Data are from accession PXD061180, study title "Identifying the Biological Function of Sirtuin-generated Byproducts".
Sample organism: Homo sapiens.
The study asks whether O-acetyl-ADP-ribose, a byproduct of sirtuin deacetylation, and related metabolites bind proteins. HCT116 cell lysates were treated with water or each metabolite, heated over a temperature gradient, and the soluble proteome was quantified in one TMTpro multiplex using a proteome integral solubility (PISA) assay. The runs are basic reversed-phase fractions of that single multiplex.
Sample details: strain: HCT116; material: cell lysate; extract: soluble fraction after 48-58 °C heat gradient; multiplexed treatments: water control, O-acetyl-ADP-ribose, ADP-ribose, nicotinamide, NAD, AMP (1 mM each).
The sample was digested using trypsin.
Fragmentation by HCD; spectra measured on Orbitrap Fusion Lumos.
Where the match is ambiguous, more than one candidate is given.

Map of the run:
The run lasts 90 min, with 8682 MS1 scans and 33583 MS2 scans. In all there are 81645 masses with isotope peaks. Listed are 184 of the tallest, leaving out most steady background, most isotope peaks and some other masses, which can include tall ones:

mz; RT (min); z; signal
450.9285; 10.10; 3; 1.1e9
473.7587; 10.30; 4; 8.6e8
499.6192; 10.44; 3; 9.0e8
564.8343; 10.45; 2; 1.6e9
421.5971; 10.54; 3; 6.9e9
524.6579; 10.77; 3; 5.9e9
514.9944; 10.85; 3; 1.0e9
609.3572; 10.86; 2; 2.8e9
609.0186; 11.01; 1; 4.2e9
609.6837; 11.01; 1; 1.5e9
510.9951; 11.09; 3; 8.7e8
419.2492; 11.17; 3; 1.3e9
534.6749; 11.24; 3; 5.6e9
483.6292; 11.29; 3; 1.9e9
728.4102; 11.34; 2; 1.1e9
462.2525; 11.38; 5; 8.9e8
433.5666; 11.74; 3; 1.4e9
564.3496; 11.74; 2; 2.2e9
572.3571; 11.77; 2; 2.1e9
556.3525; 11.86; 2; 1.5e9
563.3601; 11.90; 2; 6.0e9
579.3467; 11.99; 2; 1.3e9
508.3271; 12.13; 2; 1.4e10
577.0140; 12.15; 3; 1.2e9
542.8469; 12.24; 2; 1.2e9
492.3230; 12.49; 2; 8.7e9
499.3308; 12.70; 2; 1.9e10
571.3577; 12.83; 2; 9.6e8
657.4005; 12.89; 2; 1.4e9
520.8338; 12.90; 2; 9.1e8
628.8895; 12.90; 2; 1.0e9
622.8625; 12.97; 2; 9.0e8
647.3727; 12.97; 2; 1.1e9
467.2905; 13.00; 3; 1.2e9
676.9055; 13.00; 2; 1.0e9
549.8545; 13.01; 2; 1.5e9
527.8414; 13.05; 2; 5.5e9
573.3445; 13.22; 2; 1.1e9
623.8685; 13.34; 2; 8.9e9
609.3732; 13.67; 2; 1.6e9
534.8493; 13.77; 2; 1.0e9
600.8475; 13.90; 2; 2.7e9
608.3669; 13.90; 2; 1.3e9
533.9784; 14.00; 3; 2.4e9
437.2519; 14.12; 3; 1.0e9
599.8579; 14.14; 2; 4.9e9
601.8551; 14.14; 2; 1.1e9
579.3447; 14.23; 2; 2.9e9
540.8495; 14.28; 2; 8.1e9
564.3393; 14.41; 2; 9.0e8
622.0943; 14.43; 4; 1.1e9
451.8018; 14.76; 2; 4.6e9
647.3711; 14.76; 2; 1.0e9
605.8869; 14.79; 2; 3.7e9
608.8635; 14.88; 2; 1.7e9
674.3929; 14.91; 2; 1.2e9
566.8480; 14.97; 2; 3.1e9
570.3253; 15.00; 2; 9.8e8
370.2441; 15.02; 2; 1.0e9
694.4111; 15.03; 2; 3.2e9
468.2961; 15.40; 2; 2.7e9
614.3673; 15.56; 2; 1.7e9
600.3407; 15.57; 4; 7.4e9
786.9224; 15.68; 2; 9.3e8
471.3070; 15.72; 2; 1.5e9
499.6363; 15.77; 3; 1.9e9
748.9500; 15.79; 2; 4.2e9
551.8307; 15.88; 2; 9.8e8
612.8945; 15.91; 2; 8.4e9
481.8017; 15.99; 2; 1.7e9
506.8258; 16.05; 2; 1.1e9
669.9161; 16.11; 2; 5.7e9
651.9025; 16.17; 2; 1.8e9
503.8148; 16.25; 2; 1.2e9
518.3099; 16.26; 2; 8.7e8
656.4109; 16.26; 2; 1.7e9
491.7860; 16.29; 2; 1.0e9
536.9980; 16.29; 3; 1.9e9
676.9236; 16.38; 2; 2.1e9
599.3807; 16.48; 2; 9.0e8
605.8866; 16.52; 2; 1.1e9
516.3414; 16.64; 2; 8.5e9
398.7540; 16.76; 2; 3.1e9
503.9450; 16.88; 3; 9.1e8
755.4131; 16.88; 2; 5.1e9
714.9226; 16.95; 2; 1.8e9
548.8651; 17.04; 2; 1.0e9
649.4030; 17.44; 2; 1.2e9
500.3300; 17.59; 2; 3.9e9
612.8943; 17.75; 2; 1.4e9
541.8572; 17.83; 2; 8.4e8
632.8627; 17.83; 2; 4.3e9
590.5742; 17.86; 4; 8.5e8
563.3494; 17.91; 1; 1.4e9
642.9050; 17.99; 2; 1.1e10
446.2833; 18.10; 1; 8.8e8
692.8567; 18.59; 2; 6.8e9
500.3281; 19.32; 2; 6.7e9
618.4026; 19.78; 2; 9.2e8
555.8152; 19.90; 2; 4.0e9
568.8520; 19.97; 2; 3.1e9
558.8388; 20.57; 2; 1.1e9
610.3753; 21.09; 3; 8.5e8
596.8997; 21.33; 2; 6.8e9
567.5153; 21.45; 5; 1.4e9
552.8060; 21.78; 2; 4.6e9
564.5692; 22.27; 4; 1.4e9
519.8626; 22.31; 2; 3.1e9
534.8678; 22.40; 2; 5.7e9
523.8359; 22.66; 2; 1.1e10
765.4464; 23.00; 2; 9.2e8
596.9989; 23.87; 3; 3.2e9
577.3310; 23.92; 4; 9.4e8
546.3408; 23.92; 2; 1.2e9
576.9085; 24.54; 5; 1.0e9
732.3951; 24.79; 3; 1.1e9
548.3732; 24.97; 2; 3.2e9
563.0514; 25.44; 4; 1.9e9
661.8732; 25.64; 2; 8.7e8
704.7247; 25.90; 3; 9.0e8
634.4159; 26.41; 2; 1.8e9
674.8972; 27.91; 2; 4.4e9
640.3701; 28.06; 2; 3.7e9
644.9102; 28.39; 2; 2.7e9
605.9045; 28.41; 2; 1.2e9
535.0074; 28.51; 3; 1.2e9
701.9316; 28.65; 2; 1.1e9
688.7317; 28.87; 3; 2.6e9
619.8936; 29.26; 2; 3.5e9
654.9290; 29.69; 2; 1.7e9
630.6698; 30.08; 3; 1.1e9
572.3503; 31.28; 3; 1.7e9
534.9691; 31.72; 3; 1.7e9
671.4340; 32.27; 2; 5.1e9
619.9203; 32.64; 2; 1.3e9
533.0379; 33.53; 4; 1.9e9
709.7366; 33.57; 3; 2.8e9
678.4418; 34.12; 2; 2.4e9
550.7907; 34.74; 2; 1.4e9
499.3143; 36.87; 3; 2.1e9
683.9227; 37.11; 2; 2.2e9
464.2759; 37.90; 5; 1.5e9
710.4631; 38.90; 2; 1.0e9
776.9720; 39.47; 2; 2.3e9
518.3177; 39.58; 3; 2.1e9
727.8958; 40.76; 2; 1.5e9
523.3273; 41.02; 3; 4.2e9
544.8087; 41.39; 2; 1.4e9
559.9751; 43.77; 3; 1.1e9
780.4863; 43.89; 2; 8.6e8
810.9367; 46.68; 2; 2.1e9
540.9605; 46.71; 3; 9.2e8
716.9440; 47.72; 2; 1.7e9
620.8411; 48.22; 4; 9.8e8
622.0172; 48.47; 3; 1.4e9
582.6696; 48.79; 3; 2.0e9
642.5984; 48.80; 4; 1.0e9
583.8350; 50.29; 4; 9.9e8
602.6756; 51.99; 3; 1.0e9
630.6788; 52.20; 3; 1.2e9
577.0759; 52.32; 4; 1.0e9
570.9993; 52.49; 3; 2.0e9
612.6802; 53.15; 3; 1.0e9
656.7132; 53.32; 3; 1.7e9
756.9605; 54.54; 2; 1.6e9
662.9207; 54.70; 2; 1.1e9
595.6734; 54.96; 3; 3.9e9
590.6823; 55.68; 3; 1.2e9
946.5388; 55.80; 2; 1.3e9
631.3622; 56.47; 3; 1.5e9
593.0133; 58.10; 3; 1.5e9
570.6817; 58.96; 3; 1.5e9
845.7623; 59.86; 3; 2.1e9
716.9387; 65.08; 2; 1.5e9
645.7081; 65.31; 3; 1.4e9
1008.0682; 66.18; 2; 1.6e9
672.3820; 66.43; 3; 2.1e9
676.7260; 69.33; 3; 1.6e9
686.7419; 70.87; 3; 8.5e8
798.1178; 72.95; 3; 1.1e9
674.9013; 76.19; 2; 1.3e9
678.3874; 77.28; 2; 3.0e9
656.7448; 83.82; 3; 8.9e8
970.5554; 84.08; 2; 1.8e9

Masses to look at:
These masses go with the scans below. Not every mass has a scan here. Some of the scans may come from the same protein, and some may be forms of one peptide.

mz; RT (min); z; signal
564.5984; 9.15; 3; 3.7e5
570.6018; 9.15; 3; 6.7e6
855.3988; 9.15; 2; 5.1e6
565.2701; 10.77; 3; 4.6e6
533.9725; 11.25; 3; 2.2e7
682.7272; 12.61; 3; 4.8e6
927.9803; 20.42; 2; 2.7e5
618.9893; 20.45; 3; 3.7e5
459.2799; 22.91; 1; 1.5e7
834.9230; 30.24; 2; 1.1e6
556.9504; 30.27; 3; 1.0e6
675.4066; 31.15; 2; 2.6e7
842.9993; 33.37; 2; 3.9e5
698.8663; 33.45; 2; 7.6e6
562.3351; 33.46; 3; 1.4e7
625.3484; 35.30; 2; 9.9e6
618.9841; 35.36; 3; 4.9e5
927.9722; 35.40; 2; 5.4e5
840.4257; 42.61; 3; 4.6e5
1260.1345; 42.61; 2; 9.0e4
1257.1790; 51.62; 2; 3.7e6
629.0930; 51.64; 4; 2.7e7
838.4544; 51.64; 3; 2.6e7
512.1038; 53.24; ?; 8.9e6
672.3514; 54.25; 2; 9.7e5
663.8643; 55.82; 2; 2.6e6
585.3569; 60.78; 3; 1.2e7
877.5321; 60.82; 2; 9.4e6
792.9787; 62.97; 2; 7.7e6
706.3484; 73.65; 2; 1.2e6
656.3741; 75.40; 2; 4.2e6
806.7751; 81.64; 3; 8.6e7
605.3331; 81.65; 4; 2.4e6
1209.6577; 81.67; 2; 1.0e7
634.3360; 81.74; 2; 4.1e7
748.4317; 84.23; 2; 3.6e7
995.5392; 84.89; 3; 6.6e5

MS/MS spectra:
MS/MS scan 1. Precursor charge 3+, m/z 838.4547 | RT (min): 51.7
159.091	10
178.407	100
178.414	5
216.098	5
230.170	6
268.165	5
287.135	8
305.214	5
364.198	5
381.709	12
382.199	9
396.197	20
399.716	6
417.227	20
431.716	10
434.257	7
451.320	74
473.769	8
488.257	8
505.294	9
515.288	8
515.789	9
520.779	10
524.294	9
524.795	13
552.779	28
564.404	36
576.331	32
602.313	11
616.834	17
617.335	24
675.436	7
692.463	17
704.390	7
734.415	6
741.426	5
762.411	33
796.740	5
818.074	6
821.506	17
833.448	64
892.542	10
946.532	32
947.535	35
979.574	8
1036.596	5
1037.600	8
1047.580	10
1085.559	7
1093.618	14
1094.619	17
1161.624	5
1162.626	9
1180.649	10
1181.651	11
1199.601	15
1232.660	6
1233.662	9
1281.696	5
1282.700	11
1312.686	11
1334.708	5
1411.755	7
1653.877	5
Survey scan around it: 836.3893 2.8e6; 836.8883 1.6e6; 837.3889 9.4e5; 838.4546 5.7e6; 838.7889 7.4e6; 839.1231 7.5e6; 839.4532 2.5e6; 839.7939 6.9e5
Peak identities: 451.320: y1, 564.404: y2, 692.463: y3, 821.506: y4, 892.542: y5, 979.574: y6, 1036.596: y7, 1093.618: y8, 1180.649: y9, 1281.696: y10, 434.257: b1, 505.294: b2, 576.331: b3, 762.411: b4, 833.448: b5, 946.532: b6, 1047.580: b7, 1161.624: b8, 1232.660: b9, 675.436: y3-NH3, 734.415: a4, 216.098: int. TN, 287.135: int. TNA, 159.091: W immonium, 305.214: cleaved tag, 947.535: b6 isotope, 1094.619: y8 isotope, 1181.651: y9 isotope
Likeliest peptide: [TMTpro]-EAAWAITNATSGGSAEQIK[TMTpro]
Confidence: confident
From: Importin subunit alpha-5 (KPNA1, P52294)

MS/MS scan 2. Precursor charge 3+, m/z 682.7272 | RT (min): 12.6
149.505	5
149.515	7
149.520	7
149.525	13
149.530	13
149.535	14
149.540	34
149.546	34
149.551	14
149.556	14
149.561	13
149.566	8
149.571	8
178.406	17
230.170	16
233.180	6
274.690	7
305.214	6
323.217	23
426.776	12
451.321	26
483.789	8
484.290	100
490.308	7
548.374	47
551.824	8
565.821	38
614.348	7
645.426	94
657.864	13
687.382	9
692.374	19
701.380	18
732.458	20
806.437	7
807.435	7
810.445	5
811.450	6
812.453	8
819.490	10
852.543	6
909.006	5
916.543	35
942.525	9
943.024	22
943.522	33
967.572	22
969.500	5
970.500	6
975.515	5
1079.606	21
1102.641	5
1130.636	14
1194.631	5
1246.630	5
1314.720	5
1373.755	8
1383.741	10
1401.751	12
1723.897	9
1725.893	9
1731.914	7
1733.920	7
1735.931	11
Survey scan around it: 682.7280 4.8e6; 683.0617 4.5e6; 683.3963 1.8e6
Peak identities: 451.321: y1, 548.374: y2, 274.690: y2(2+), 645.426: y3, 323.217: y3(2+), 732.458: y4, 819.490: y5, 916.543: y6, 1079.606: y7, 1194.631: y8, 852.543: b2, 426.776: b2(2+), 967.572: b3, 484.290: b3(2+), 1130.636: b4, 565.821: b4(2+), 614.348: b5(2+), 1314.720: b6, 657.864: b6(2+), 1401.751: b7, 701.380: b7(2+), 1383.741: b7-H2O, 692.374: b7-H2O(2+), 1102.641: a4, 1373.755: a7, 305.214: cleaved tag
Likeliest peptide: [TMTpro]-K[TMTpro]DDYPSSPPK[TMTpro]
Confidence: confident
From: SUMO-conjugating enzyme UBC9 (UBE2I, P63279)

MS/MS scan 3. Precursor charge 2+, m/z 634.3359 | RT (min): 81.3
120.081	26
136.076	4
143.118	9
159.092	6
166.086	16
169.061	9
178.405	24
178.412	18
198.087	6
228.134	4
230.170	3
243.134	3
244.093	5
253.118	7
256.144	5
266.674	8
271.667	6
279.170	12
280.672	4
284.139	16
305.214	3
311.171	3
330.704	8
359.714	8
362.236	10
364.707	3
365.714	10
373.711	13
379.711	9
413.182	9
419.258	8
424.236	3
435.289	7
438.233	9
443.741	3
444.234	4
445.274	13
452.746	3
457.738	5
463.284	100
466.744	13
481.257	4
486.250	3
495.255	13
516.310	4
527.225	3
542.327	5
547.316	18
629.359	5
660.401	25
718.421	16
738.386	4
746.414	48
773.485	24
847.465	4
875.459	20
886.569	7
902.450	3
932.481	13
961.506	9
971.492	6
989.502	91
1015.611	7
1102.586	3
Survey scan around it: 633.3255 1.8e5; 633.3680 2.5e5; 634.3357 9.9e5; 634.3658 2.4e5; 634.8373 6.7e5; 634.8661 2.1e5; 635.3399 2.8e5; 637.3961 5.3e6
Peak identities: 166.086: y1, 279.170: y2, 362.236: b1, 463.284: b2, 746.414: b4, 875.459: b5, 932.481: b6, 989.502: b7, 1102.586: b8, 445.274: b2-H2O, 542.327: b3-H2O, 971.492: b7-H2O, 435.289: a2, 718.421: a4, 847.465: a5, 961.506: a7, 228.134: int. GGL, 244.093: int. EGG, 256.144: int. PW-CO, 284.139: int. PW, 413.182: int. PWE, 527.225: int. PWEGG, 120.081: F immonium, 159.092: W immonium, 305.214: cleaved tag
Likeliest peptide: [TMTpro]-GTPWEGGLF
Confidence: confident
From: SUMO-conjugating enzyme UBC9 (UBE2I, P63279)

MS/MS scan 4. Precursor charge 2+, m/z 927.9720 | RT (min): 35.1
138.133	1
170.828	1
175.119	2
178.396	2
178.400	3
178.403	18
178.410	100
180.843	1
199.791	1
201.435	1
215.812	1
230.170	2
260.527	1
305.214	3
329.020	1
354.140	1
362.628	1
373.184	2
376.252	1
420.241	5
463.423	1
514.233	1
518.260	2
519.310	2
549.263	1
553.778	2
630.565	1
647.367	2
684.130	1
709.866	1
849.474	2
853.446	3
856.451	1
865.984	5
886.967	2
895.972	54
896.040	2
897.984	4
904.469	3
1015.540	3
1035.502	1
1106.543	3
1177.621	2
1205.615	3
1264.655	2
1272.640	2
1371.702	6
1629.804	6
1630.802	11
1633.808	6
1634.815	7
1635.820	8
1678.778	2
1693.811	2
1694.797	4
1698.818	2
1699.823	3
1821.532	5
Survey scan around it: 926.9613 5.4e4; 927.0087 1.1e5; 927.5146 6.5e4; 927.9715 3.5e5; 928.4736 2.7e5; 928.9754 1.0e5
Peak identities: 175.119: y1, 420.241: b1, 519.310: b2, 647.367: b3, 904.469: b5, 1035.502: b6, 1106.543: b7, 1205.615: b8, 373.184: y3-NH3, 1015.540: y9-CH4SO, 1272.640: y11-CH4SO, 1371.702: y12-CH4SO, 1177.621: a8, 895.972: prec-CH4SO(2+), 305.214: cleaved tag
Likeliest peptide: [TMTpro]-DVQEQMAVLM[Oxidation]QSR
Confidence: fairly confident
From: Rab GTPase-binding effector protein 1 (RABEP1, Q15276)

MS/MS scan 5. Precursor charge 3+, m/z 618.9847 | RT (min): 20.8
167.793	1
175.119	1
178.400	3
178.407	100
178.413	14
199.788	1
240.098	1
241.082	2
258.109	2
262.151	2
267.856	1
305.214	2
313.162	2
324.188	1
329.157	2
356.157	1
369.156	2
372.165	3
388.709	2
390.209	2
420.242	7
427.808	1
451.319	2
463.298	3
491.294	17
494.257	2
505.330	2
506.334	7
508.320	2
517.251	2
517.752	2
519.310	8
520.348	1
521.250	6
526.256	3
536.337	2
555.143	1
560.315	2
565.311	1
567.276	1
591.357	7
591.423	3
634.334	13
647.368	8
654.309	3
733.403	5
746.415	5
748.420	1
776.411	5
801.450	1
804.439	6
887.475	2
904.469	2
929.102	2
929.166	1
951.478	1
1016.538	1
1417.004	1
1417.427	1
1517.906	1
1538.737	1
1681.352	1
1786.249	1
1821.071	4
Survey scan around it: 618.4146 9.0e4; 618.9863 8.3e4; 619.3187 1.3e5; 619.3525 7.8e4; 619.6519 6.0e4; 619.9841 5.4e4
The same neutral mass as scan 4, in a different charge state, but 14 min earlier. A modification may sit on another residue here, which would move the fragments between the two sites. Recurring here: that scan's b1, b2, b3, b5 and y1.
Peak identities: 175.119: y1, 262.151: y2, 390.209: y3, 521.250: y4, 634.334: y5, 733.403: y6, 804.439: y7, 951.478: y8, 420.242: b1, 519.310: b2, 647.368: b3, 776.411: b4, 904.469: b5, 887.475: y8-CH4SO, 748.420: a4, 305.214: cleaved tag
Likeliest peptide: [TMTpro]-DVQEQM[Oxidation]AVLMQSR
Confidence: confident
From: Rab GTPase-binding effector protein 1 (RABEP1, Q15276)

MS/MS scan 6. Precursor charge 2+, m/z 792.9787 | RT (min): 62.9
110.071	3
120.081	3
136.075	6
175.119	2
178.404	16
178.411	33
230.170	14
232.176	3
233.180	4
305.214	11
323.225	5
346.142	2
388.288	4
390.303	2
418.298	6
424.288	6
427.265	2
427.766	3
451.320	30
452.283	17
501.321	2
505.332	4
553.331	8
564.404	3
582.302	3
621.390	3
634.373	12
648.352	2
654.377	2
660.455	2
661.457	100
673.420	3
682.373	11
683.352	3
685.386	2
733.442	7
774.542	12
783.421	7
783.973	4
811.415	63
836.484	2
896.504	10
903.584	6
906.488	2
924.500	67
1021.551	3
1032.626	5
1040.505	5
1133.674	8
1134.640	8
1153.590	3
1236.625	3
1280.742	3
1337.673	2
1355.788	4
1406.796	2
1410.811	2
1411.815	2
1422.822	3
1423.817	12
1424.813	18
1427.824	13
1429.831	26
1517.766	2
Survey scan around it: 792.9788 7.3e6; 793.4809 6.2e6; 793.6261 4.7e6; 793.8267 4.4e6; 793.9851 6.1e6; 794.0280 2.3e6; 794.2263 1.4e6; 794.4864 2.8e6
Peak identities: 451.320: y1, 564.404: y2, 661.457: y3, 774.542: y4, 903.584: y5, 1032.626: y6, 1133.674: y7, 452.283: b1, 553.331: b2, 682.373: b3, 811.415: b4, 924.500: b5, 1021.551: b6, 1134.640: b7, 906.488: b5-H2O, 424.288: a1, 654.377: a3, 783.421: a4, 896.504: a5, 783.973: prec-H2O(2+), 120.081: F immonium, 305.214: cleaved tag
Likeliest peptide: [TMTpro]-FTEEIPLK[TMTpro]
Confidence: confident
From: Insulin-like growth factor 2 mRNA-binding protein 3 (IGF2BP3, O00425)

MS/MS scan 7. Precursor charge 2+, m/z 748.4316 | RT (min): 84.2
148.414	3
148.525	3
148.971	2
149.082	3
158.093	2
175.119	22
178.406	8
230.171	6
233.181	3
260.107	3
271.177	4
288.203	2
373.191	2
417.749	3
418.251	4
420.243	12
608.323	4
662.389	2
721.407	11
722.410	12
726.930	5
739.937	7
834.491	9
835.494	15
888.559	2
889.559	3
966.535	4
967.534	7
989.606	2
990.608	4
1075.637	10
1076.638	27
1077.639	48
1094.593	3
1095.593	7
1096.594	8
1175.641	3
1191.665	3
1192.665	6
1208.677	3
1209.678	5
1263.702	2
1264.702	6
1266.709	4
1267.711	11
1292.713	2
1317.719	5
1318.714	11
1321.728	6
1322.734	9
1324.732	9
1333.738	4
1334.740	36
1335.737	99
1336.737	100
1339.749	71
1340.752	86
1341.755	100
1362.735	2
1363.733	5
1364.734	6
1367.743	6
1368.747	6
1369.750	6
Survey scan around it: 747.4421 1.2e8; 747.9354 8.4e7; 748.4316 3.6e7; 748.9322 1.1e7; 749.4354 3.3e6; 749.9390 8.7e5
Peak identities: -
Likeliest peptide: no reliable match

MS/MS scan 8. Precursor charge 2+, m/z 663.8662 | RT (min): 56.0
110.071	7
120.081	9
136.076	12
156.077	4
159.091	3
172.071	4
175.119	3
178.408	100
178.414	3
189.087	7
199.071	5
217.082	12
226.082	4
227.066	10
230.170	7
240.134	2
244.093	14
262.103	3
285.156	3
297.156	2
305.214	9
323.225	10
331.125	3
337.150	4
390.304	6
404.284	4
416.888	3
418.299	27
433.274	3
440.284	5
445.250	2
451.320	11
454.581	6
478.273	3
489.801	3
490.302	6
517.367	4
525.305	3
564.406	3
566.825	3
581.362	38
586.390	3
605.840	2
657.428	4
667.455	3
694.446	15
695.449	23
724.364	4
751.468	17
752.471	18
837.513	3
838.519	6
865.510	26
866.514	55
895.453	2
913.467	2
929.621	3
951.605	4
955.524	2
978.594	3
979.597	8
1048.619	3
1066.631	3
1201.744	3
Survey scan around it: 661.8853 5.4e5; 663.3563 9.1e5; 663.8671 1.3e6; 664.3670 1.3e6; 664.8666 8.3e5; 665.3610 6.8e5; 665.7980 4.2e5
Peak identities: 262.103: y2, 418.299: b1, 581.362: b2, 694.446: b3, 751.468: b4, 865.510: b5, 978.594: b6, 244.093: y2-H2O, 331.125: y3-H2O, 390.304: a1, 837.513: a5, 285.156: int. IGN, 136.076: Y immonium, 305.214: cleaved tag
Likeliest peptide: [TMTpro]-LYIGNLSEN
Confidence: confident
From: Insulin-like growth factor 2 mRNA-binding protein 3 (IGF2BP3, O00425)

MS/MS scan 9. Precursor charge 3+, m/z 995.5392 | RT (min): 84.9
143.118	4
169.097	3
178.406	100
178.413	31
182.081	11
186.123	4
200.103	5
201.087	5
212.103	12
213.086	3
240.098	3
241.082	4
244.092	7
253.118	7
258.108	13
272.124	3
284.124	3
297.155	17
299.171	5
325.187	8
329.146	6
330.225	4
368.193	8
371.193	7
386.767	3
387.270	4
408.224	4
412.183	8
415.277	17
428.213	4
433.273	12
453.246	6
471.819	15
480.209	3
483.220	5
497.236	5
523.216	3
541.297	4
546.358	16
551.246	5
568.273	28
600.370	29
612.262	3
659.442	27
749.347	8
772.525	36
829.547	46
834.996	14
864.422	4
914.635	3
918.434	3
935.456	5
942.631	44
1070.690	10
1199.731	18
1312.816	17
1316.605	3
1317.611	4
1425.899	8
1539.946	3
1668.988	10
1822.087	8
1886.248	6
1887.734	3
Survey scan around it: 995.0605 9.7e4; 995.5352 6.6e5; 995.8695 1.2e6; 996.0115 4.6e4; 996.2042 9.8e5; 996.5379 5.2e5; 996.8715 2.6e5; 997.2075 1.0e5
Peak identities: 182.081: y1, 253.118: y2, 749.347: y7, 1316.605: y12, 433.273: b1, 546.358: b2, 659.442: b3, 772.525: b4, 829.547: b5, 942.631: b6, 1070.690: b7, 1199.731: b8, 1312.816: b9, 1425.899: b10, 1539.946: b11, 1668.988: b12, 914.635: a6, 272.124: int. AEA, 284.124: int. DPA, 297.155: int. PAQ, 299.171: int. GIQ, 325.187: int. PNI, 329.146: int. QAE, 368.193: int. PAQA, 371.193: int. IQE, 412.183: int. QDPA, 428.213: int. GIQE, 453.246: int. PNIQ, 497.236: int. PAQAE, 568.273: int. PNIQD, 1317.611: y12 isotope
Likeliest peptide: [TMTpro]-QILLGIQELLNEPNIQDPAQAEAY
Confidence: confident
From: SUMO-conjugating enzyme UBC9 (UBE2I, P63279)

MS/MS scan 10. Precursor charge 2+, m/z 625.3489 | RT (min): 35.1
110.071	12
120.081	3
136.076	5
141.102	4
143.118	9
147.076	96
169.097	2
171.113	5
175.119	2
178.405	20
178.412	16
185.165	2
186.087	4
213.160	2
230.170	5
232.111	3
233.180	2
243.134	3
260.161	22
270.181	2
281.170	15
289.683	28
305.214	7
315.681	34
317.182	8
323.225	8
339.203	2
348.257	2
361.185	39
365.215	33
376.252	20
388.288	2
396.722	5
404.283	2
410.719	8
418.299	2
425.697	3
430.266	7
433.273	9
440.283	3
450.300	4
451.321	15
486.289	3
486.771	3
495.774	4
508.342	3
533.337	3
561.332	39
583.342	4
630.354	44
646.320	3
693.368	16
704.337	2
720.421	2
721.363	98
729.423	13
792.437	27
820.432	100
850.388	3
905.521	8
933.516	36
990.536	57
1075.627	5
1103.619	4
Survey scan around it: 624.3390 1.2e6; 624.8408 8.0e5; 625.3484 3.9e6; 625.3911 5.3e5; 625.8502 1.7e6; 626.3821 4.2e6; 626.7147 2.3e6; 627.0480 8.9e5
Peak identities: 147.076: y1, 260.161: y2, 317.182: y3, 430.266: y4, 376.252: b1, 433.273: b2, 561.332: b3, 721.363: b4, 820.432: b5, 933.516: b6, 990.536: b7, 1103.619: b8, 243.134: y2-NH3, 704.337: b4-NH3, 348.257: a1, 533.337: a3, 693.368: a4, 792.437: a5, 905.521: a6, 1075.627: a8, 143.118: int. IG-CO, 171.113: int. IG, 185.165: int. VI-CO, 186.087: int. GQ, 213.160: int. VI, 270.181: int. VIG, 305.214: cleaved tag
Likeliest peptide: [TMTpro]-AGQC[Carbamidomethyl]VIGLQ
Confidence: confident
From: Calponin-2 (CNN2, Q99439)

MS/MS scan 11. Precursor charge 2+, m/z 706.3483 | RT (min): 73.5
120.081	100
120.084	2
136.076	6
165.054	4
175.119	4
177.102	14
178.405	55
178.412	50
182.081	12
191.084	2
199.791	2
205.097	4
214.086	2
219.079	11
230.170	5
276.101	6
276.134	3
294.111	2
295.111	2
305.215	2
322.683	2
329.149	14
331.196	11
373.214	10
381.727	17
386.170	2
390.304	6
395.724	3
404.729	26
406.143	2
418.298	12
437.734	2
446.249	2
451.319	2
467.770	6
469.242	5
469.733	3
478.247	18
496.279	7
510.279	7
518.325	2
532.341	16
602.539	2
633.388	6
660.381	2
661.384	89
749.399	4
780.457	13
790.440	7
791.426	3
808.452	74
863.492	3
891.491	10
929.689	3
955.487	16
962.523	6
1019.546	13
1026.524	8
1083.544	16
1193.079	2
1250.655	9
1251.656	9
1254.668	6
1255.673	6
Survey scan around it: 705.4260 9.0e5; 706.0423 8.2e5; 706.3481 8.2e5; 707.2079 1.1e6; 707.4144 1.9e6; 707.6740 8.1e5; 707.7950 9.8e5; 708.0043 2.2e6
Peak identities: 182.081: y1, 329.149: y2, 386.170: y3, 418.298: b1, 532.341: b2, 661.384: b3, 808.452: b4, 955.487: b5, 1026.524: b6, 1083.544: b7, 790.440: b4-H2O, 791.426: b4-NH3, 891.491: b5-CH4SO, 962.523: b6-CH4SO, 1019.546: b7-CH4SO, 390.304: a1, 633.388: a3, 780.457: a4, 177.102: int. GF-CO, 191.084: int. M[Oxidation]A-CO, 205.097: int. GF, 219.079: int. M[Oxidation]A, 276.101: int. M[Oxidation]AG, 276.134: int. AGF, 295.111: int. FM[Oxidation], 120.081: F immonium, 136.076: Y immonium, 305.215: cleaved tag
Likeliest peptide: [TMTpro]-LNEFM[Oxidation]AGFY
Confidence: confident
From: Structural maintenance of chromosomes protein 4 (SMC4, Q9NTJ3)

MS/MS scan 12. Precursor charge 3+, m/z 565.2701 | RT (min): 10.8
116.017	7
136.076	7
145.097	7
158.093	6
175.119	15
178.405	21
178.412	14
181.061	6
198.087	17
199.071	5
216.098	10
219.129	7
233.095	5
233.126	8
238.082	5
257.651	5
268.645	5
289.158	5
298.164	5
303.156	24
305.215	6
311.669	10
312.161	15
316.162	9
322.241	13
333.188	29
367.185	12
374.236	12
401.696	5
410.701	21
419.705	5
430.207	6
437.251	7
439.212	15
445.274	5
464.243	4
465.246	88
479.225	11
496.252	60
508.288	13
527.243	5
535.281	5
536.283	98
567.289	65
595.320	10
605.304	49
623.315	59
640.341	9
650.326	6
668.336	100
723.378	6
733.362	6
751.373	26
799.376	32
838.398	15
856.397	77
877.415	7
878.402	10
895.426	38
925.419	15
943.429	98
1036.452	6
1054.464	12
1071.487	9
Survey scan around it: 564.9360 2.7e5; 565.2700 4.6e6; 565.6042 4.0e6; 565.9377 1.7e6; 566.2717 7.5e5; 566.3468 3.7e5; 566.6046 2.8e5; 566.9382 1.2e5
Peak identities: 175.119: y1, 333.188: y3, 496.252: y4, 567.289: y5, 668.336: y6, 799.376: y7, 856.397: y8, 943.429: y9, 1071.487: y10, 465.246: b1, 536.283: b2, 623.315: b3, 751.373: b4, 838.398: b5, 895.426: b6, 158.093: y1-NH3, 316.162: y3-NH3, 479.225: y4-NH3, 650.326: y6-H2O, 925.419: y9-H2O, 1054.464: y10-NH3, 527.243: y10-H2O(2+), 605.304: b3-H2O, 733.362: b4-H2O, 877.415: b6-H2O, 878.402: b6-NH3, 437.251: a1, 508.288: a2, 595.320: a3, 723.378: a4, 198.087: int. SQ-H2O, 216.098: int. SQ, 233.095: int. MT, 136.076: Y immonium, 305.215: cleaved tag
Likeliest peptide: [TMTpro]-C[Carbamidomethyl]ASQSGMTAYGTR
Confidence: confident
From: Calponin-2 (CNN2, Q99439)

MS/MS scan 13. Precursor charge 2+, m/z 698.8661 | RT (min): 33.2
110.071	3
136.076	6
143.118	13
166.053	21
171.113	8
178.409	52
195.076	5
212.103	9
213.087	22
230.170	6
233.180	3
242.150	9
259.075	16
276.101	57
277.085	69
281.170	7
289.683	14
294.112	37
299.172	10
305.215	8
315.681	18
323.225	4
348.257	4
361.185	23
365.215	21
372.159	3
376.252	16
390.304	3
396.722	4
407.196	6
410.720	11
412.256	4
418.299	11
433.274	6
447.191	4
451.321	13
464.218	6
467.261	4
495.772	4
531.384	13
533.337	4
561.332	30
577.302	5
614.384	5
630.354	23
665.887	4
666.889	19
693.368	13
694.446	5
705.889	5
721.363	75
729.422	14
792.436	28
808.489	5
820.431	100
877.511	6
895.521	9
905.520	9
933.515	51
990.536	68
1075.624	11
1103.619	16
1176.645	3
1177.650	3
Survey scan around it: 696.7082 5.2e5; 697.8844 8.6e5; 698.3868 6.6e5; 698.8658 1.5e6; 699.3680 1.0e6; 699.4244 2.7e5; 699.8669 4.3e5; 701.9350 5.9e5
Against scan 10, this peptide measures about 147.03 Da heavier. Recurring here: scan 10's b1, b2, b3, b4, b5, b6, b7 and b8. Shifted by that mass: that scan's y1 to 294.112 (y2 here), y2 to 407.196 (y3 here), y3 to 464.218 (y4 here), y4 to 577.302 (y5 here).
Peak identities: 166.053: y1, 294.112: y2, 407.196: y3, 464.218: y4, 577.302: y5, 376.252: b1, 433.274: b2, 561.332: b3, 721.363: b4, 820.431: b5, 933.515: b6, 990.536: b7, 1103.619: b8, 276.101: y2-H2O, 277.085: y2-NH3, 447.191: y4-NH3, 348.257: a1, 533.337: a3, 693.368: a4, 792.436: a5, 905.520: a6, 1075.624: a8, 143.118: int. IG-CO, 171.113: int. IG, 242.150: int. LQ, 299.172: int. GLQ, 412.256: int. IGLQ, 305.215: cleaved tag
Likeliest peptide: [TMTpro]-AGQC[Carbamidomethyl]VIGLQM[Oxidation]
Confidence: confident
From: Calponin-2 (CNN2, Q99439)

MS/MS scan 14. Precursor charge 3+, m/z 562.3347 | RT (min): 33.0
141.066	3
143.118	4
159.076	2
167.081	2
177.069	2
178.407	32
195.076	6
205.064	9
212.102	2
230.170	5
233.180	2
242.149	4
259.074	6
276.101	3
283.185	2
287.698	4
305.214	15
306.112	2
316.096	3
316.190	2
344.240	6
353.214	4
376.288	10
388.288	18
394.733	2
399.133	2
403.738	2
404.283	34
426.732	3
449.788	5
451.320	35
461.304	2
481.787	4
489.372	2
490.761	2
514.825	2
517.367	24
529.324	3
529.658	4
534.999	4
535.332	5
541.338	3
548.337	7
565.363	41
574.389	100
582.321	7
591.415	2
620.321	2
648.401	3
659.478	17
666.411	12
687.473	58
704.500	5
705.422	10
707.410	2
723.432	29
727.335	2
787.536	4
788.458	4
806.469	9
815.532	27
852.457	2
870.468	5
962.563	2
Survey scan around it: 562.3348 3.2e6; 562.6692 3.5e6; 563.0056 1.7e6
Peak identities: 451.320: y1, 565.363: y2, 283.185: y2(2+), 666.411: y3, 723.432: y4, 870.468: y5, 404.283: b1, 517.367: b2, 574.389: b3, 687.473: b4, 815.532: b5, 962.563: b6, 548.337: y2-NH3, 648.401: y3-H2O, 705.422: y4-H2O, 353.214: y4-H2O(2+), 806.469: y5-CH4SO, 852.457: y5-H2O, 426.732: y5-H2O(2+), 490.761: y6-H2O(2+), 376.288: a1, 489.372: a2, 659.478: a4, 787.536: a5, 141.066: int. GT-H2O, 159.076: int. GT, 177.069: int. M[Oxidation]G-CO, 205.064: int. M[Oxidation]G, 242.149: int. LQ, 276.101: int. QM[Oxidation], 306.112: int. M[Oxidation]GT, 305.214: cleaved tag
Likeliest peptide: [TMTpro]-VIGLQM[Oxidation]GTNK[TMTpro]
Confidence: confident
From: Calponin-2 (CNN2, Q99439) (or a close relative)

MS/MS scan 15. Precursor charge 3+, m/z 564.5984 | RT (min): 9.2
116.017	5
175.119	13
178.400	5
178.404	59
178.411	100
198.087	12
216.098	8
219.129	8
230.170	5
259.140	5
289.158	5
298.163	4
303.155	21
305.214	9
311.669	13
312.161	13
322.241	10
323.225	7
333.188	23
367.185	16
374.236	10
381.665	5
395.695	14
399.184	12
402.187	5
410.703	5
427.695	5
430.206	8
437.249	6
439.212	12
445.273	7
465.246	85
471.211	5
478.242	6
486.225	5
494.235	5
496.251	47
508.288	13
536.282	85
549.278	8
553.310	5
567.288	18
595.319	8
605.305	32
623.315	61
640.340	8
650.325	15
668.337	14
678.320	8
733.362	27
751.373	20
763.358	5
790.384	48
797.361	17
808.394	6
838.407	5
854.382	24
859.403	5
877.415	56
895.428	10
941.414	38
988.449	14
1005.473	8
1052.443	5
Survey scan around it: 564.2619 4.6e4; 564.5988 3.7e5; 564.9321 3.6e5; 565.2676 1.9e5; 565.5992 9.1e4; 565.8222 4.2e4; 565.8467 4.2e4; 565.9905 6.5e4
Relative to scan 12, this peptide measures about 2.02 Da lighter. Shared peaks include that scan's b3, b4, b5, b6, y1, y3, y4 and y5. Moved by the same mass: that scan's y7 to 797.361, y8 to 854.382, y9 to 941.414.
Peak identities: 175.119: y1, 333.188: y3, 496.251: y4, 567.288: y5, 650.325: y6, 797.361: y7, 399.184: y7(2+), 854.382: y8, 427.695: y8(2+), 941.414: y9, 471.211: y9(2+), 465.246: b1, 536.282: b2, 623.315: b3, 751.373: b4, 838.407: b5, 895.428: b6, 259.140: y2-NH3, 478.242: y4-H2O, 549.278: y5-H2O, 367.185: y7-CH4SO(2+), 790.384: y8-CH4SO, 395.695: y8-CH4SO(2+), 439.212: y9-CH4SO(2+), 1005.473: y10-CH4SO, 1052.443: y10-NH3, 605.305: b3-H2O, 733.362: b4-H2O, 877.415: b6-H2O, 437.249: a1, 508.288: a2, 595.319: a3, 198.087: int. SQ-H2O, 216.098: int. SQ, 305.214: cleaved tag
Likeliest peptide: [TMTpro]-C[Carbamidomethyl]ASQSGM[Oxidation]T[Dehydrated]AYGTR
Confidence: leaning
From: Calponin-2 (CNN2, Q99439), if the peptide is right

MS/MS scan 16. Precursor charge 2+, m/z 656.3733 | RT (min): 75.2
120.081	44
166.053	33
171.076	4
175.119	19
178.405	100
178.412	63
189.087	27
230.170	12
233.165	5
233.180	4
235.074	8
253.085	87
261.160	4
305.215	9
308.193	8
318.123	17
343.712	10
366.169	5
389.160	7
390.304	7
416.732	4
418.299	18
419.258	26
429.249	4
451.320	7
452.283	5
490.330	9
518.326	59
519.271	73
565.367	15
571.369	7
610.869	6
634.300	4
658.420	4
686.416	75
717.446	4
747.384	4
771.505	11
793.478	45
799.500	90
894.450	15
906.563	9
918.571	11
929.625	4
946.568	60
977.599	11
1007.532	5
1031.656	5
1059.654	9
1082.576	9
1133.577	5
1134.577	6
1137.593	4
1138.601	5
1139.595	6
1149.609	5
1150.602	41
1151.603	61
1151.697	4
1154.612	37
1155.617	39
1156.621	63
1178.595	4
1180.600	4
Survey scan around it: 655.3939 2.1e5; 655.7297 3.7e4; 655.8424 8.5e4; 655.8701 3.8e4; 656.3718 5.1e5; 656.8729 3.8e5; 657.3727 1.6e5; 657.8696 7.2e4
Peak identities: 175.119: y1, 519.271: y4, 634.300: y5, 747.384: y6, 894.450: y7, 418.299: b1, 565.367: b2, 793.478: b4, 906.563: b5, 977.599: b6, 318.123: y2-NH3, 389.160: y3-NH3, 390.304: a1, 120.081: F immonium, 305.215: cleaved tag
Likeliest peptide: [TMTpro]-LFLDLAC[Carbamidomethyl]R
Confidence: confident
From: Ras-related protein Rab-30 (RAB30, Q15771)

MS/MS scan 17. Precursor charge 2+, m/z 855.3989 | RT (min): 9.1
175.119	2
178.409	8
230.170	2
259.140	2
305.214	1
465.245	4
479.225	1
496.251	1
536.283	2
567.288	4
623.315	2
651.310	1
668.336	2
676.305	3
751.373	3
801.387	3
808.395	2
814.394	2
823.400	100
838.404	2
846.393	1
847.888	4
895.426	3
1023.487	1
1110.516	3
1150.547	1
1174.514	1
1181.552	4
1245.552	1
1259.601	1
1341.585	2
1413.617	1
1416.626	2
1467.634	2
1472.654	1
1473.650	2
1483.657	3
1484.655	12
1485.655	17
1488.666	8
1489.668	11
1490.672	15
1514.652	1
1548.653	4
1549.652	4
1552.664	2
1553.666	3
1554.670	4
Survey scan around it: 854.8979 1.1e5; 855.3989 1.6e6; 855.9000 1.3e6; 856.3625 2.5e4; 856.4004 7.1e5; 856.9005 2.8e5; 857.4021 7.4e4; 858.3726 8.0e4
Relative to scan 12, the neutral mass is about 15.99 Da heavier. The peaks in common include that scan's b3, b4, b5, b6, y1, y4, y5 and y6.
Peak identities: 175.119: y1, 496.251: y4, 567.288: y5, 668.336: y6, 1174.514: y11, 1245.552: y12, 465.245: b1, 536.283: b2, 623.315: b3, 751.373: b4, 838.404: b5, 895.426: b6, 259.140: y2-NH3, 479.225: y4-NH3, 651.310: y6-NH3, 808.395: y8-CH4SO, 1023.487: y10-CH4SO, 1110.516: y11-CH4SO, 1181.552: y12-CH4SO, 1150.547: b9-CH4SO, 1416.626: b11-H2O, 823.400: prec-CH4SO(2+), 846.393: prec-H2O(2+), 305.214: cleaved tag
Likeliest peptide: [TMTpro]-C[Carbamidomethyl]ASQSGM[Oxidation]TAYGTR
Confidence: fairly confident
From: Calponin-2 (CNN2, Q99439)

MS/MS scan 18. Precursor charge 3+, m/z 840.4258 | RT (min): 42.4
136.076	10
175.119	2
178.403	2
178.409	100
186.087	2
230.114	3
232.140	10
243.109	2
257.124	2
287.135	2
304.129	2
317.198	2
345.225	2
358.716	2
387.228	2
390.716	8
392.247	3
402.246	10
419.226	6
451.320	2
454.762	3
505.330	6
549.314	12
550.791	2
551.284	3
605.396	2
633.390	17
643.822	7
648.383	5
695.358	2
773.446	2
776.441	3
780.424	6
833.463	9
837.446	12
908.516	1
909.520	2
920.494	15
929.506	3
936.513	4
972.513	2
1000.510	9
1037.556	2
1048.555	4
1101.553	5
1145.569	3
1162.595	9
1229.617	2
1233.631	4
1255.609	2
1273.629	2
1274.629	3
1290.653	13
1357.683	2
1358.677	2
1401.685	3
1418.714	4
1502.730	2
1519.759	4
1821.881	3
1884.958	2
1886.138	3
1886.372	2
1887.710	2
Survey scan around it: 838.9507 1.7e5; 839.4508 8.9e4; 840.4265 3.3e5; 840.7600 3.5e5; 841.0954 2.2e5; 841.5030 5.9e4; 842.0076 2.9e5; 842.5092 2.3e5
Peak identities: 175.119: y1, 232.140: y2, 345.225: y3, 402.246: y4, 549.314: y5, 648.383: y6, 776.441: y7, 833.463: y8, 920.494: y9, 1048.555: y10, 1162.595: y11, 1233.631: y12, 1290.653: y13, 1418.714: y14, 1519.759: y15, 392.247: b1, 505.330: b2, 633.390: b3, 780.424: b4, 837.446: b5, 1000.510: b6, 1101.553: b7, 1229.617: b8, 1357.683: b10, 1145.569: y11-NH3, 1273.629: y13-NH3, 1401.685: y14-NH3, 1502.730: y15-NH3, 773.446: b5-CH4SO, 936.513: b6-CH4SO, 1037.556: b7-CH4SO, 605.396: a3, 972.513: a6, 186.087: int. QG, 230.114: int. TQ, 243.109: int. NQ, 257.124: int. QGA, 287.135: int. TQG, 136.076: Y immonium, 1274.629: y13-NH3 isotope, 1358.677: b10 isotope
Likeliest peptide: [TMTpro]-SLQM[Oxidation]GYTQGANQSGQVFGLGR
Confidence: confident
From: Calponin-2 (CNN2, Q99439)

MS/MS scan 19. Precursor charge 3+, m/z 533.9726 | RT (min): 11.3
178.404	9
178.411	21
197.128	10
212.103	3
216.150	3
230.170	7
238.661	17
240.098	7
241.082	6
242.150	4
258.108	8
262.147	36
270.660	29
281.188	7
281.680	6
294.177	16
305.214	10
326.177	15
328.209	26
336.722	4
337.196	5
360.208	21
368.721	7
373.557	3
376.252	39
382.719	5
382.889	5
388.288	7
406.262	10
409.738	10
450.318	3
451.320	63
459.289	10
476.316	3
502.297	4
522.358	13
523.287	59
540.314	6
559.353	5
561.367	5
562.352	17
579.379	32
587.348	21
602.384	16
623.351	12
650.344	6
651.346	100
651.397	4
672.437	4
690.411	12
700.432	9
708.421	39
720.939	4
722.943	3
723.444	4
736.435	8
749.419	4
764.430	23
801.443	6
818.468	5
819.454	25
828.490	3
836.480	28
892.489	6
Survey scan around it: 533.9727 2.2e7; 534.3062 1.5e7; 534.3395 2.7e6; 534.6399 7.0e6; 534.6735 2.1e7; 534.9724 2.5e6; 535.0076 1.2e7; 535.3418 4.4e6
Peak identities: 451.320: y1, 579.379: y2, 708.421: y3, 836.480: y4, 376.252: b1, 523.287: b2, 651.346: b3, 764.430: b4, 892.489: b5, 561.367: y2-H2O, 562.352: y2-NH3, 281.680: y2-NH3(2+), 690.411: y3-H2O, 818.468: y4-H2O, 819.454: y4-NH3, 409.738: y4-H2O(2+), 459.289: b2-CH4SO, 587.348: b3-CH4SO, 700.432: b4-CH4SO, 828.490: b5-CH4SO, 623.351: a3, 736.435: a4, 240.098: int. QE-H2O, 242.150: int. QI, 258.108: int. QE, 305.214: cleaved tag
Likeliest peptide: [TMTpro]-AM[Oxidation]QIQEQK[TMTpro]
Confidence: confident
From: Structural maintenance of chromosomes protein 4 (SMC4, Q9NTJ3)

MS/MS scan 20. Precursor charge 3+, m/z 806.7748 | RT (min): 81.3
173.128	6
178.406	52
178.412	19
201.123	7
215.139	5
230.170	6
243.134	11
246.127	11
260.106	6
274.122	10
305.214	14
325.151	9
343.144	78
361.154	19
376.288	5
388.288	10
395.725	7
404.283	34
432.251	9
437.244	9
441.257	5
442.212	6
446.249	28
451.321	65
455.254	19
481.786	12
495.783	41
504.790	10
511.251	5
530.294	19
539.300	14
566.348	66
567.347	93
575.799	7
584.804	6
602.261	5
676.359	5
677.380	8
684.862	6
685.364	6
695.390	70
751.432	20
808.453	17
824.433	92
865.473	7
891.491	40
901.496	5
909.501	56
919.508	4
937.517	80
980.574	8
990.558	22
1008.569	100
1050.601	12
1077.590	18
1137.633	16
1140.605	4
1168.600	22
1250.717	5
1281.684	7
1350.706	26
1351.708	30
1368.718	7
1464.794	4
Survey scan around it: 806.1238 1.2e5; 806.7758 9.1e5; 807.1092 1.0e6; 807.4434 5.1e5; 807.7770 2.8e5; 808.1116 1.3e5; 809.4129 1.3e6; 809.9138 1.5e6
Peak identities: 451.321: y1, 566.348: y2, 695.390: y3, 824.433: y4, 937.517: y5, 1050.601: y6, 1137.633: y7, 1250.717: y8, 404.283: b1, 567.347: b2, 751.432: b4, 808.453: b5, 909.501: b6, 1008.569: b7, 1168.600: b8, 1281.684: b9, 1368.718: b10, 677.380: y3-H2O, 919.508: y5-H2O, 891.491: b6-H2O, 990.558: b7-H2O, 1350.706: b10-H2O, 376.288: a1, 980.574: a7, 1140.605: a8, 173.128: int. TV-CO, 201.123: int. TV, 215.139: int. LE-CO, 243.134: int. LE, 246.127: int. C[Carbamidomethyl]L-CO, 260.106: int. VC[Carbamidomethyl], 274.122: int. C[Carbamidomethyl]L, 343.144: int. TVC[Carbamidomethyl]-H2O, 361.154: int. TVC[Carbamidomethyl], 602.261: int. PSGTVC[Carbamidomethyl], 305.214: cleaved tag, 1351.708: b10-H2O isotope
Likeliest peptide: [TMTpro]-VYPSGTVC[Carbamidomethyl]LSILEEDK[TMTpro]
Confidence: confident
From: SUMO-conjugating enzyme UBC9 (UBE2I, P63279)

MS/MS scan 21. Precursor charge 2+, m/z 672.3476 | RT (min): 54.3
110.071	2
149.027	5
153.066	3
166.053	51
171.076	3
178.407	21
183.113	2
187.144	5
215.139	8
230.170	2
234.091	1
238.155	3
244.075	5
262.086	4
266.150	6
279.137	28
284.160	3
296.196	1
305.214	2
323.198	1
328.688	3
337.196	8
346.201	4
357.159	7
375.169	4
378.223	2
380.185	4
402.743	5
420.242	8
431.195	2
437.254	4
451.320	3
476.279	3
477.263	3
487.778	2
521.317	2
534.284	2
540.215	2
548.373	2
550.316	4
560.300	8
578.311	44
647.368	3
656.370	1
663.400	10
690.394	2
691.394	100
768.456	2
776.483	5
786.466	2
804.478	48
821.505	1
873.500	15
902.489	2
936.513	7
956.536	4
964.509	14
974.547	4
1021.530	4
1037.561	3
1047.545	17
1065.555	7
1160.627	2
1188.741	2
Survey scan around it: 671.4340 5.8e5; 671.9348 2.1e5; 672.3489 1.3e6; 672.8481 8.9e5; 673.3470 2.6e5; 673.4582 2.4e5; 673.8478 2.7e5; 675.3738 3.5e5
Peak identities: 166.053: y1, 279.137: y2, 380.185: y3, 540.215: y4, 420.242: b1, 477.263: b2, 578.311: b3, 691.394: b4, 804.478: b5, 964.509: b6, 1065.555: b7, 215.139: y2-CH4SO, 560.300: b3-H2O, 786.466: b5-H2O, 1047.545: b7-H2O, 1160.627: b8-H2O, 550.316: a3, 663.400: a4, 776.483: a5, 936.513: a6, 1037.561: a7, 234.091: int. C[Carbamidomethyl]T-CO, 244.075: int. C[Carbamidomethyl]T-H2O, 262.086: int. C[Carbamidomethyl]T, 357.159: int. LC[Carbamidomethyl]T-H2O, 375.169: int. LC[Carbamidomethyl]T, 305.214: cleaved tag
Likeliest peptide: [TMTpro]-DGTILC[Carbamidomethyl]TLM[Oxidation]
Confidence: confident
From: Calponin-2 (CNN2, Q99439)

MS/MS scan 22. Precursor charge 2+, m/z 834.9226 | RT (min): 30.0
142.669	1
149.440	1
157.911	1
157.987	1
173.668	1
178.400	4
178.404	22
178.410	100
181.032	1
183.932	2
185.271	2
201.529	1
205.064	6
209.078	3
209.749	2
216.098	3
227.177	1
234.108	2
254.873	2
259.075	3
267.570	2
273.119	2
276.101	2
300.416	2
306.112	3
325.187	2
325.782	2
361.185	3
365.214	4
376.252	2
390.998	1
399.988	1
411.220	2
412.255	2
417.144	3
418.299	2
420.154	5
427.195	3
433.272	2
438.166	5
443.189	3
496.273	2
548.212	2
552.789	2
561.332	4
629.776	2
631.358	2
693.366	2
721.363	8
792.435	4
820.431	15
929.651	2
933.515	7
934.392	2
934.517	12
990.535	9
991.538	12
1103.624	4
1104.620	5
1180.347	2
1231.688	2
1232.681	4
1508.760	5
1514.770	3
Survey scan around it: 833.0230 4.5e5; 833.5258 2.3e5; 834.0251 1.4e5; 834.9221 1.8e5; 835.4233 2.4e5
Compared with scan 13, this peptide measures about 272.11 Da heavier. The peaks in common include scan 13's b1, b2, b3, b4, b5, b6, b7 and b8. Moved by the same mass: scan 13's y1 to 438.166 (y4 here).
Peak identities: 234.108: y2, 438.166: y4, 376.252: b1, 433.272: b2, 561.332: b3, 721.363: b4, 820.431: b5, 933.515: b6, 990.535: b7, 1103.624: b8, 1231.688: b9, 216.098: y2-H2O, 273.119: y3-H2O, 420.154: y4-H2O, 548.212: y5-H2O, 693.366: a4, 792.435: a5, 306.112: int. M[Oxidation]GT, 412.255: int. IGLQ, 1104.620: b8 isotope
Likeliest peptide: [TMTpro]-AGQC[Carbamidomethyl]VIGLQM[Oxidation]GTN
Confidence: confident
From: Calponin-2 (CNN2, Q99439)

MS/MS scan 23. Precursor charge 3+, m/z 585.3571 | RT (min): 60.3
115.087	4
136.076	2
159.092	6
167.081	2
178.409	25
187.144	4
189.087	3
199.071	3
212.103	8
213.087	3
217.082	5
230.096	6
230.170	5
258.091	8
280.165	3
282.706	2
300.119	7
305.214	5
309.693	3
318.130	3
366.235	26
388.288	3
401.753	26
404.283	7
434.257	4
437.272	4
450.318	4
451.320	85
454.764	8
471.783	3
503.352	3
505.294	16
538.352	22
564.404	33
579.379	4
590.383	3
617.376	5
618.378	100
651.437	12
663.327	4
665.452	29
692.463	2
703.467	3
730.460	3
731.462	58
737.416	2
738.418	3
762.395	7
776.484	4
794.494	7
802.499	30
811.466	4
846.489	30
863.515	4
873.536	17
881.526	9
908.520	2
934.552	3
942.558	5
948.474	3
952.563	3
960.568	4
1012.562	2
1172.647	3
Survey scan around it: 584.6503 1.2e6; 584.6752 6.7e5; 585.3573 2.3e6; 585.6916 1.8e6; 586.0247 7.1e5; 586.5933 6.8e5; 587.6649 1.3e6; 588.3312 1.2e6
Peak identities: 451.320: y1, 564.404: y2, 282.706: y2(2+), 665.452: y3, 794.494: y4, 881.526: y5, 952.563: y6, 434.257: b1, 505.294: b2, 618.378: b3, 731.462: b4, 802.499: b5, 873.536: b6, 960.568: b7, 776.484: y4-H2O, 863.515: y5-H2O, 934.552: y6-H2O, 942.558: b7-H2O, 1172.647: b9-H2O, 590.383: a3, 703.467: a4, 189.087: int. SE-CO, 199.071: int. SE-H2O, 217.082: int. SE, 300.119: int. SET-H2O, 318.130: int. SET, 305.214: cleaved tag
Likeliest peptide: [TMTpro]-EALIAASETLK[TMTpro]
Confidence: confident
From: Structural maintenance of chromosomes protein 4 (SMC4, Q9NTJ3)
Likely co-fragmented peptide: [TMTpro]-VVDLDPC[Carbamidomethyl]LSK[TMTpro], 3+, precursor 585.34. Ions: 503.352: b2, 538.352: y2, 651.437: y3, 811.466: y4, 846.489: b5, 908.520: y5

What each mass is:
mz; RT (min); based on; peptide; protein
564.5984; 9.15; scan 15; [TMTpro]-C[Carbamidomethyl]ASQSGM[Oxidation]T[Dehydrated]AYGTR (uncertain); CNN2, if the peptide is right
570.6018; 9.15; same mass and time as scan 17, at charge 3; [TMTpro]-C[Carbamidomethyl]ASQSGM[Oxidation]TAYGTR; CNN2
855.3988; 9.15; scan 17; [TMTpro]-C[Carbamidomethyl]ASQSGM[Oxidation]TAYGTR; CNN2
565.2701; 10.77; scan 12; [TMTpro]-C[Carbamidomethyl]ASQSGMTAYGTR; CNN2
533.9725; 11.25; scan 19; [TMTpro]-AM[Oxidation]QIQEQK[TMTpro]; SMC4
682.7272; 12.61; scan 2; [TMTpro]-K[TMTpro]DDYPSSPPK[TMTpro]; UBE2I
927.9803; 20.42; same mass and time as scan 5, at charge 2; [TMTpro]-DVQEQM[Oxidation]AVLMQSR; RABEP1
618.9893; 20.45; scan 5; [TMTpro]-DVQEQM[Oxidation]AVLMQSR; RABEP1
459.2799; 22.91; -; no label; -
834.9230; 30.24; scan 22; [TMTpro]-AGQC[Carbamidomethyl]VIGLQM[Oxidation]GTN; CNN2
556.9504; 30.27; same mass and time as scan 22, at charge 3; [TMTpro]-AGQC[Carbamidomethyl]VIGLQM[Oxidation]GTN; CNN2
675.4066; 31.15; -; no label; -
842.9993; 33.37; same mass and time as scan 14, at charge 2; [TMTpro]-VIGLQM[Oxidation]GTNK[TMTpro]; CNN2 (or a close relative)
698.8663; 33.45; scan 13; [TMTpro]-AGQC[Carbamidomethyl]VIGLQM[Oxidation]; CNN2
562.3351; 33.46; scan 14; [TMTpro]-VIGLQM[Oxidation]GTNK[TMTpro]; CNN2 (or a close relative)
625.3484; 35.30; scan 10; [TMTpro]-AGQC[Carbamidomethyl]VIGLQ; CNN2
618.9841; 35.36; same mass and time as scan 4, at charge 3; [TMTpro]-DVQEQMAVLM[Oxidation]QSR; RABEP1
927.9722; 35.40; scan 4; [TMTpro]-DVQEQMAVLM[Oxidation]QSR; RABEP1
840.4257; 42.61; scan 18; [TMTpro]-SLQM[Oxidation]GYTQGANQSGQVFGLGR; CNN2
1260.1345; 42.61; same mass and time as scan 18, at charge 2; [TMTpro]-SLQM[Oxidation]GYTQGANQSGQVFGLGR; CNN2
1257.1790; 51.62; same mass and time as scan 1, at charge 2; [TMTpro]-EAAWAITNATSGGSAEQIK[TMTpro]; KPNA1
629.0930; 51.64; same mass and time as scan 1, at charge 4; [TMTpro]-EAAWAITNATSGGSAEQIK[TMTpro]; KPNA1
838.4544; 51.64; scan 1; [TMTpro]-EAAWAITNATSGGSAEQIK[TMTpro]; KPNA1
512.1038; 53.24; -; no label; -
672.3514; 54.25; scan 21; [TMTpro]-DGTILC[Carbamidomethyl]TLM[Oxidation]; CNN2
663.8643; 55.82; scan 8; [TMTpro]-LYIGNLSEN; IGF2BP3
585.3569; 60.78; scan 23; [TMTpro]-EALIAASETLK[TMTpro]; SMC4
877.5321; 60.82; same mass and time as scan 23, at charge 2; [TMTpro]-EALIAASETLK[TMTpro]; SMC4
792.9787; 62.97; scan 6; [TMTpro]-FTEEIPLK[TMTpro]; IGF2BP3
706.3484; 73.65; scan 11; [TMTpro]-LNEFM[Oxidation]AGFY; SMC4
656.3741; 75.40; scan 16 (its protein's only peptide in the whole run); [TMTpro]-LFLDLAC[Carbamidomethyl]R; RAB30 (rests on one peptide)
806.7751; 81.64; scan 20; [TMTpro]-VYPSGTVC[Carbamidomethyl]LSILEEDK[TMTpro]; UBE2I
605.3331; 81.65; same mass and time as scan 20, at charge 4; [TMTpro]-VYPSGTVC[Carbamidomethyl]LSILEEDK[TMTpro]; UBE2I
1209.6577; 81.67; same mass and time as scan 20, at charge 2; [TMTpro]-VYPSGTVC[Carbamidomethyl]LSILEEDK[TMTpro]; UBE2I
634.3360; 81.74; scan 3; [TMTpro]-GTPWEGGLF; UBE2I
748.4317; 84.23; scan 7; no label; -
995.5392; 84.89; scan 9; [TMTpro]-QILLGIQELLNEPNIQDPAQAEAY; UBE2I

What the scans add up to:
- Scans 2, 3, 9 and 20: 4 peptides of SUMO-conjugating enzyme UBC9 (UBE2I, P63279). These scans cover residues 50-58, 65-74, 86-101 and 111-134 of its 158 residues.
- Scans 6 and 8: 2 peptides of Insulin-like growth factor 2 mRNA-binding protein 3 (IGF2BP3, O00425). These scans cover residues 4-12 and 273-280 of its 579 residues.
- Scans 10, 12, 13, 14, 17, 18, 21 and 22: 7 peptides of Calponin-2 (CNN2, Q99439). These scans cover residues 56-64, 161-187 and 246-266 of its 309 residues. 1 of the peptides could also come from a close relative. Scan 15 may belong here too.
- Scans 11, 19 and 23: 3 peptides of Structural maintenance of chromosomes protein 4 (SMC4, Q9NTJ3). These scans cover residues 525-535, 790-797 and 1132-1140 of its 1288 residues.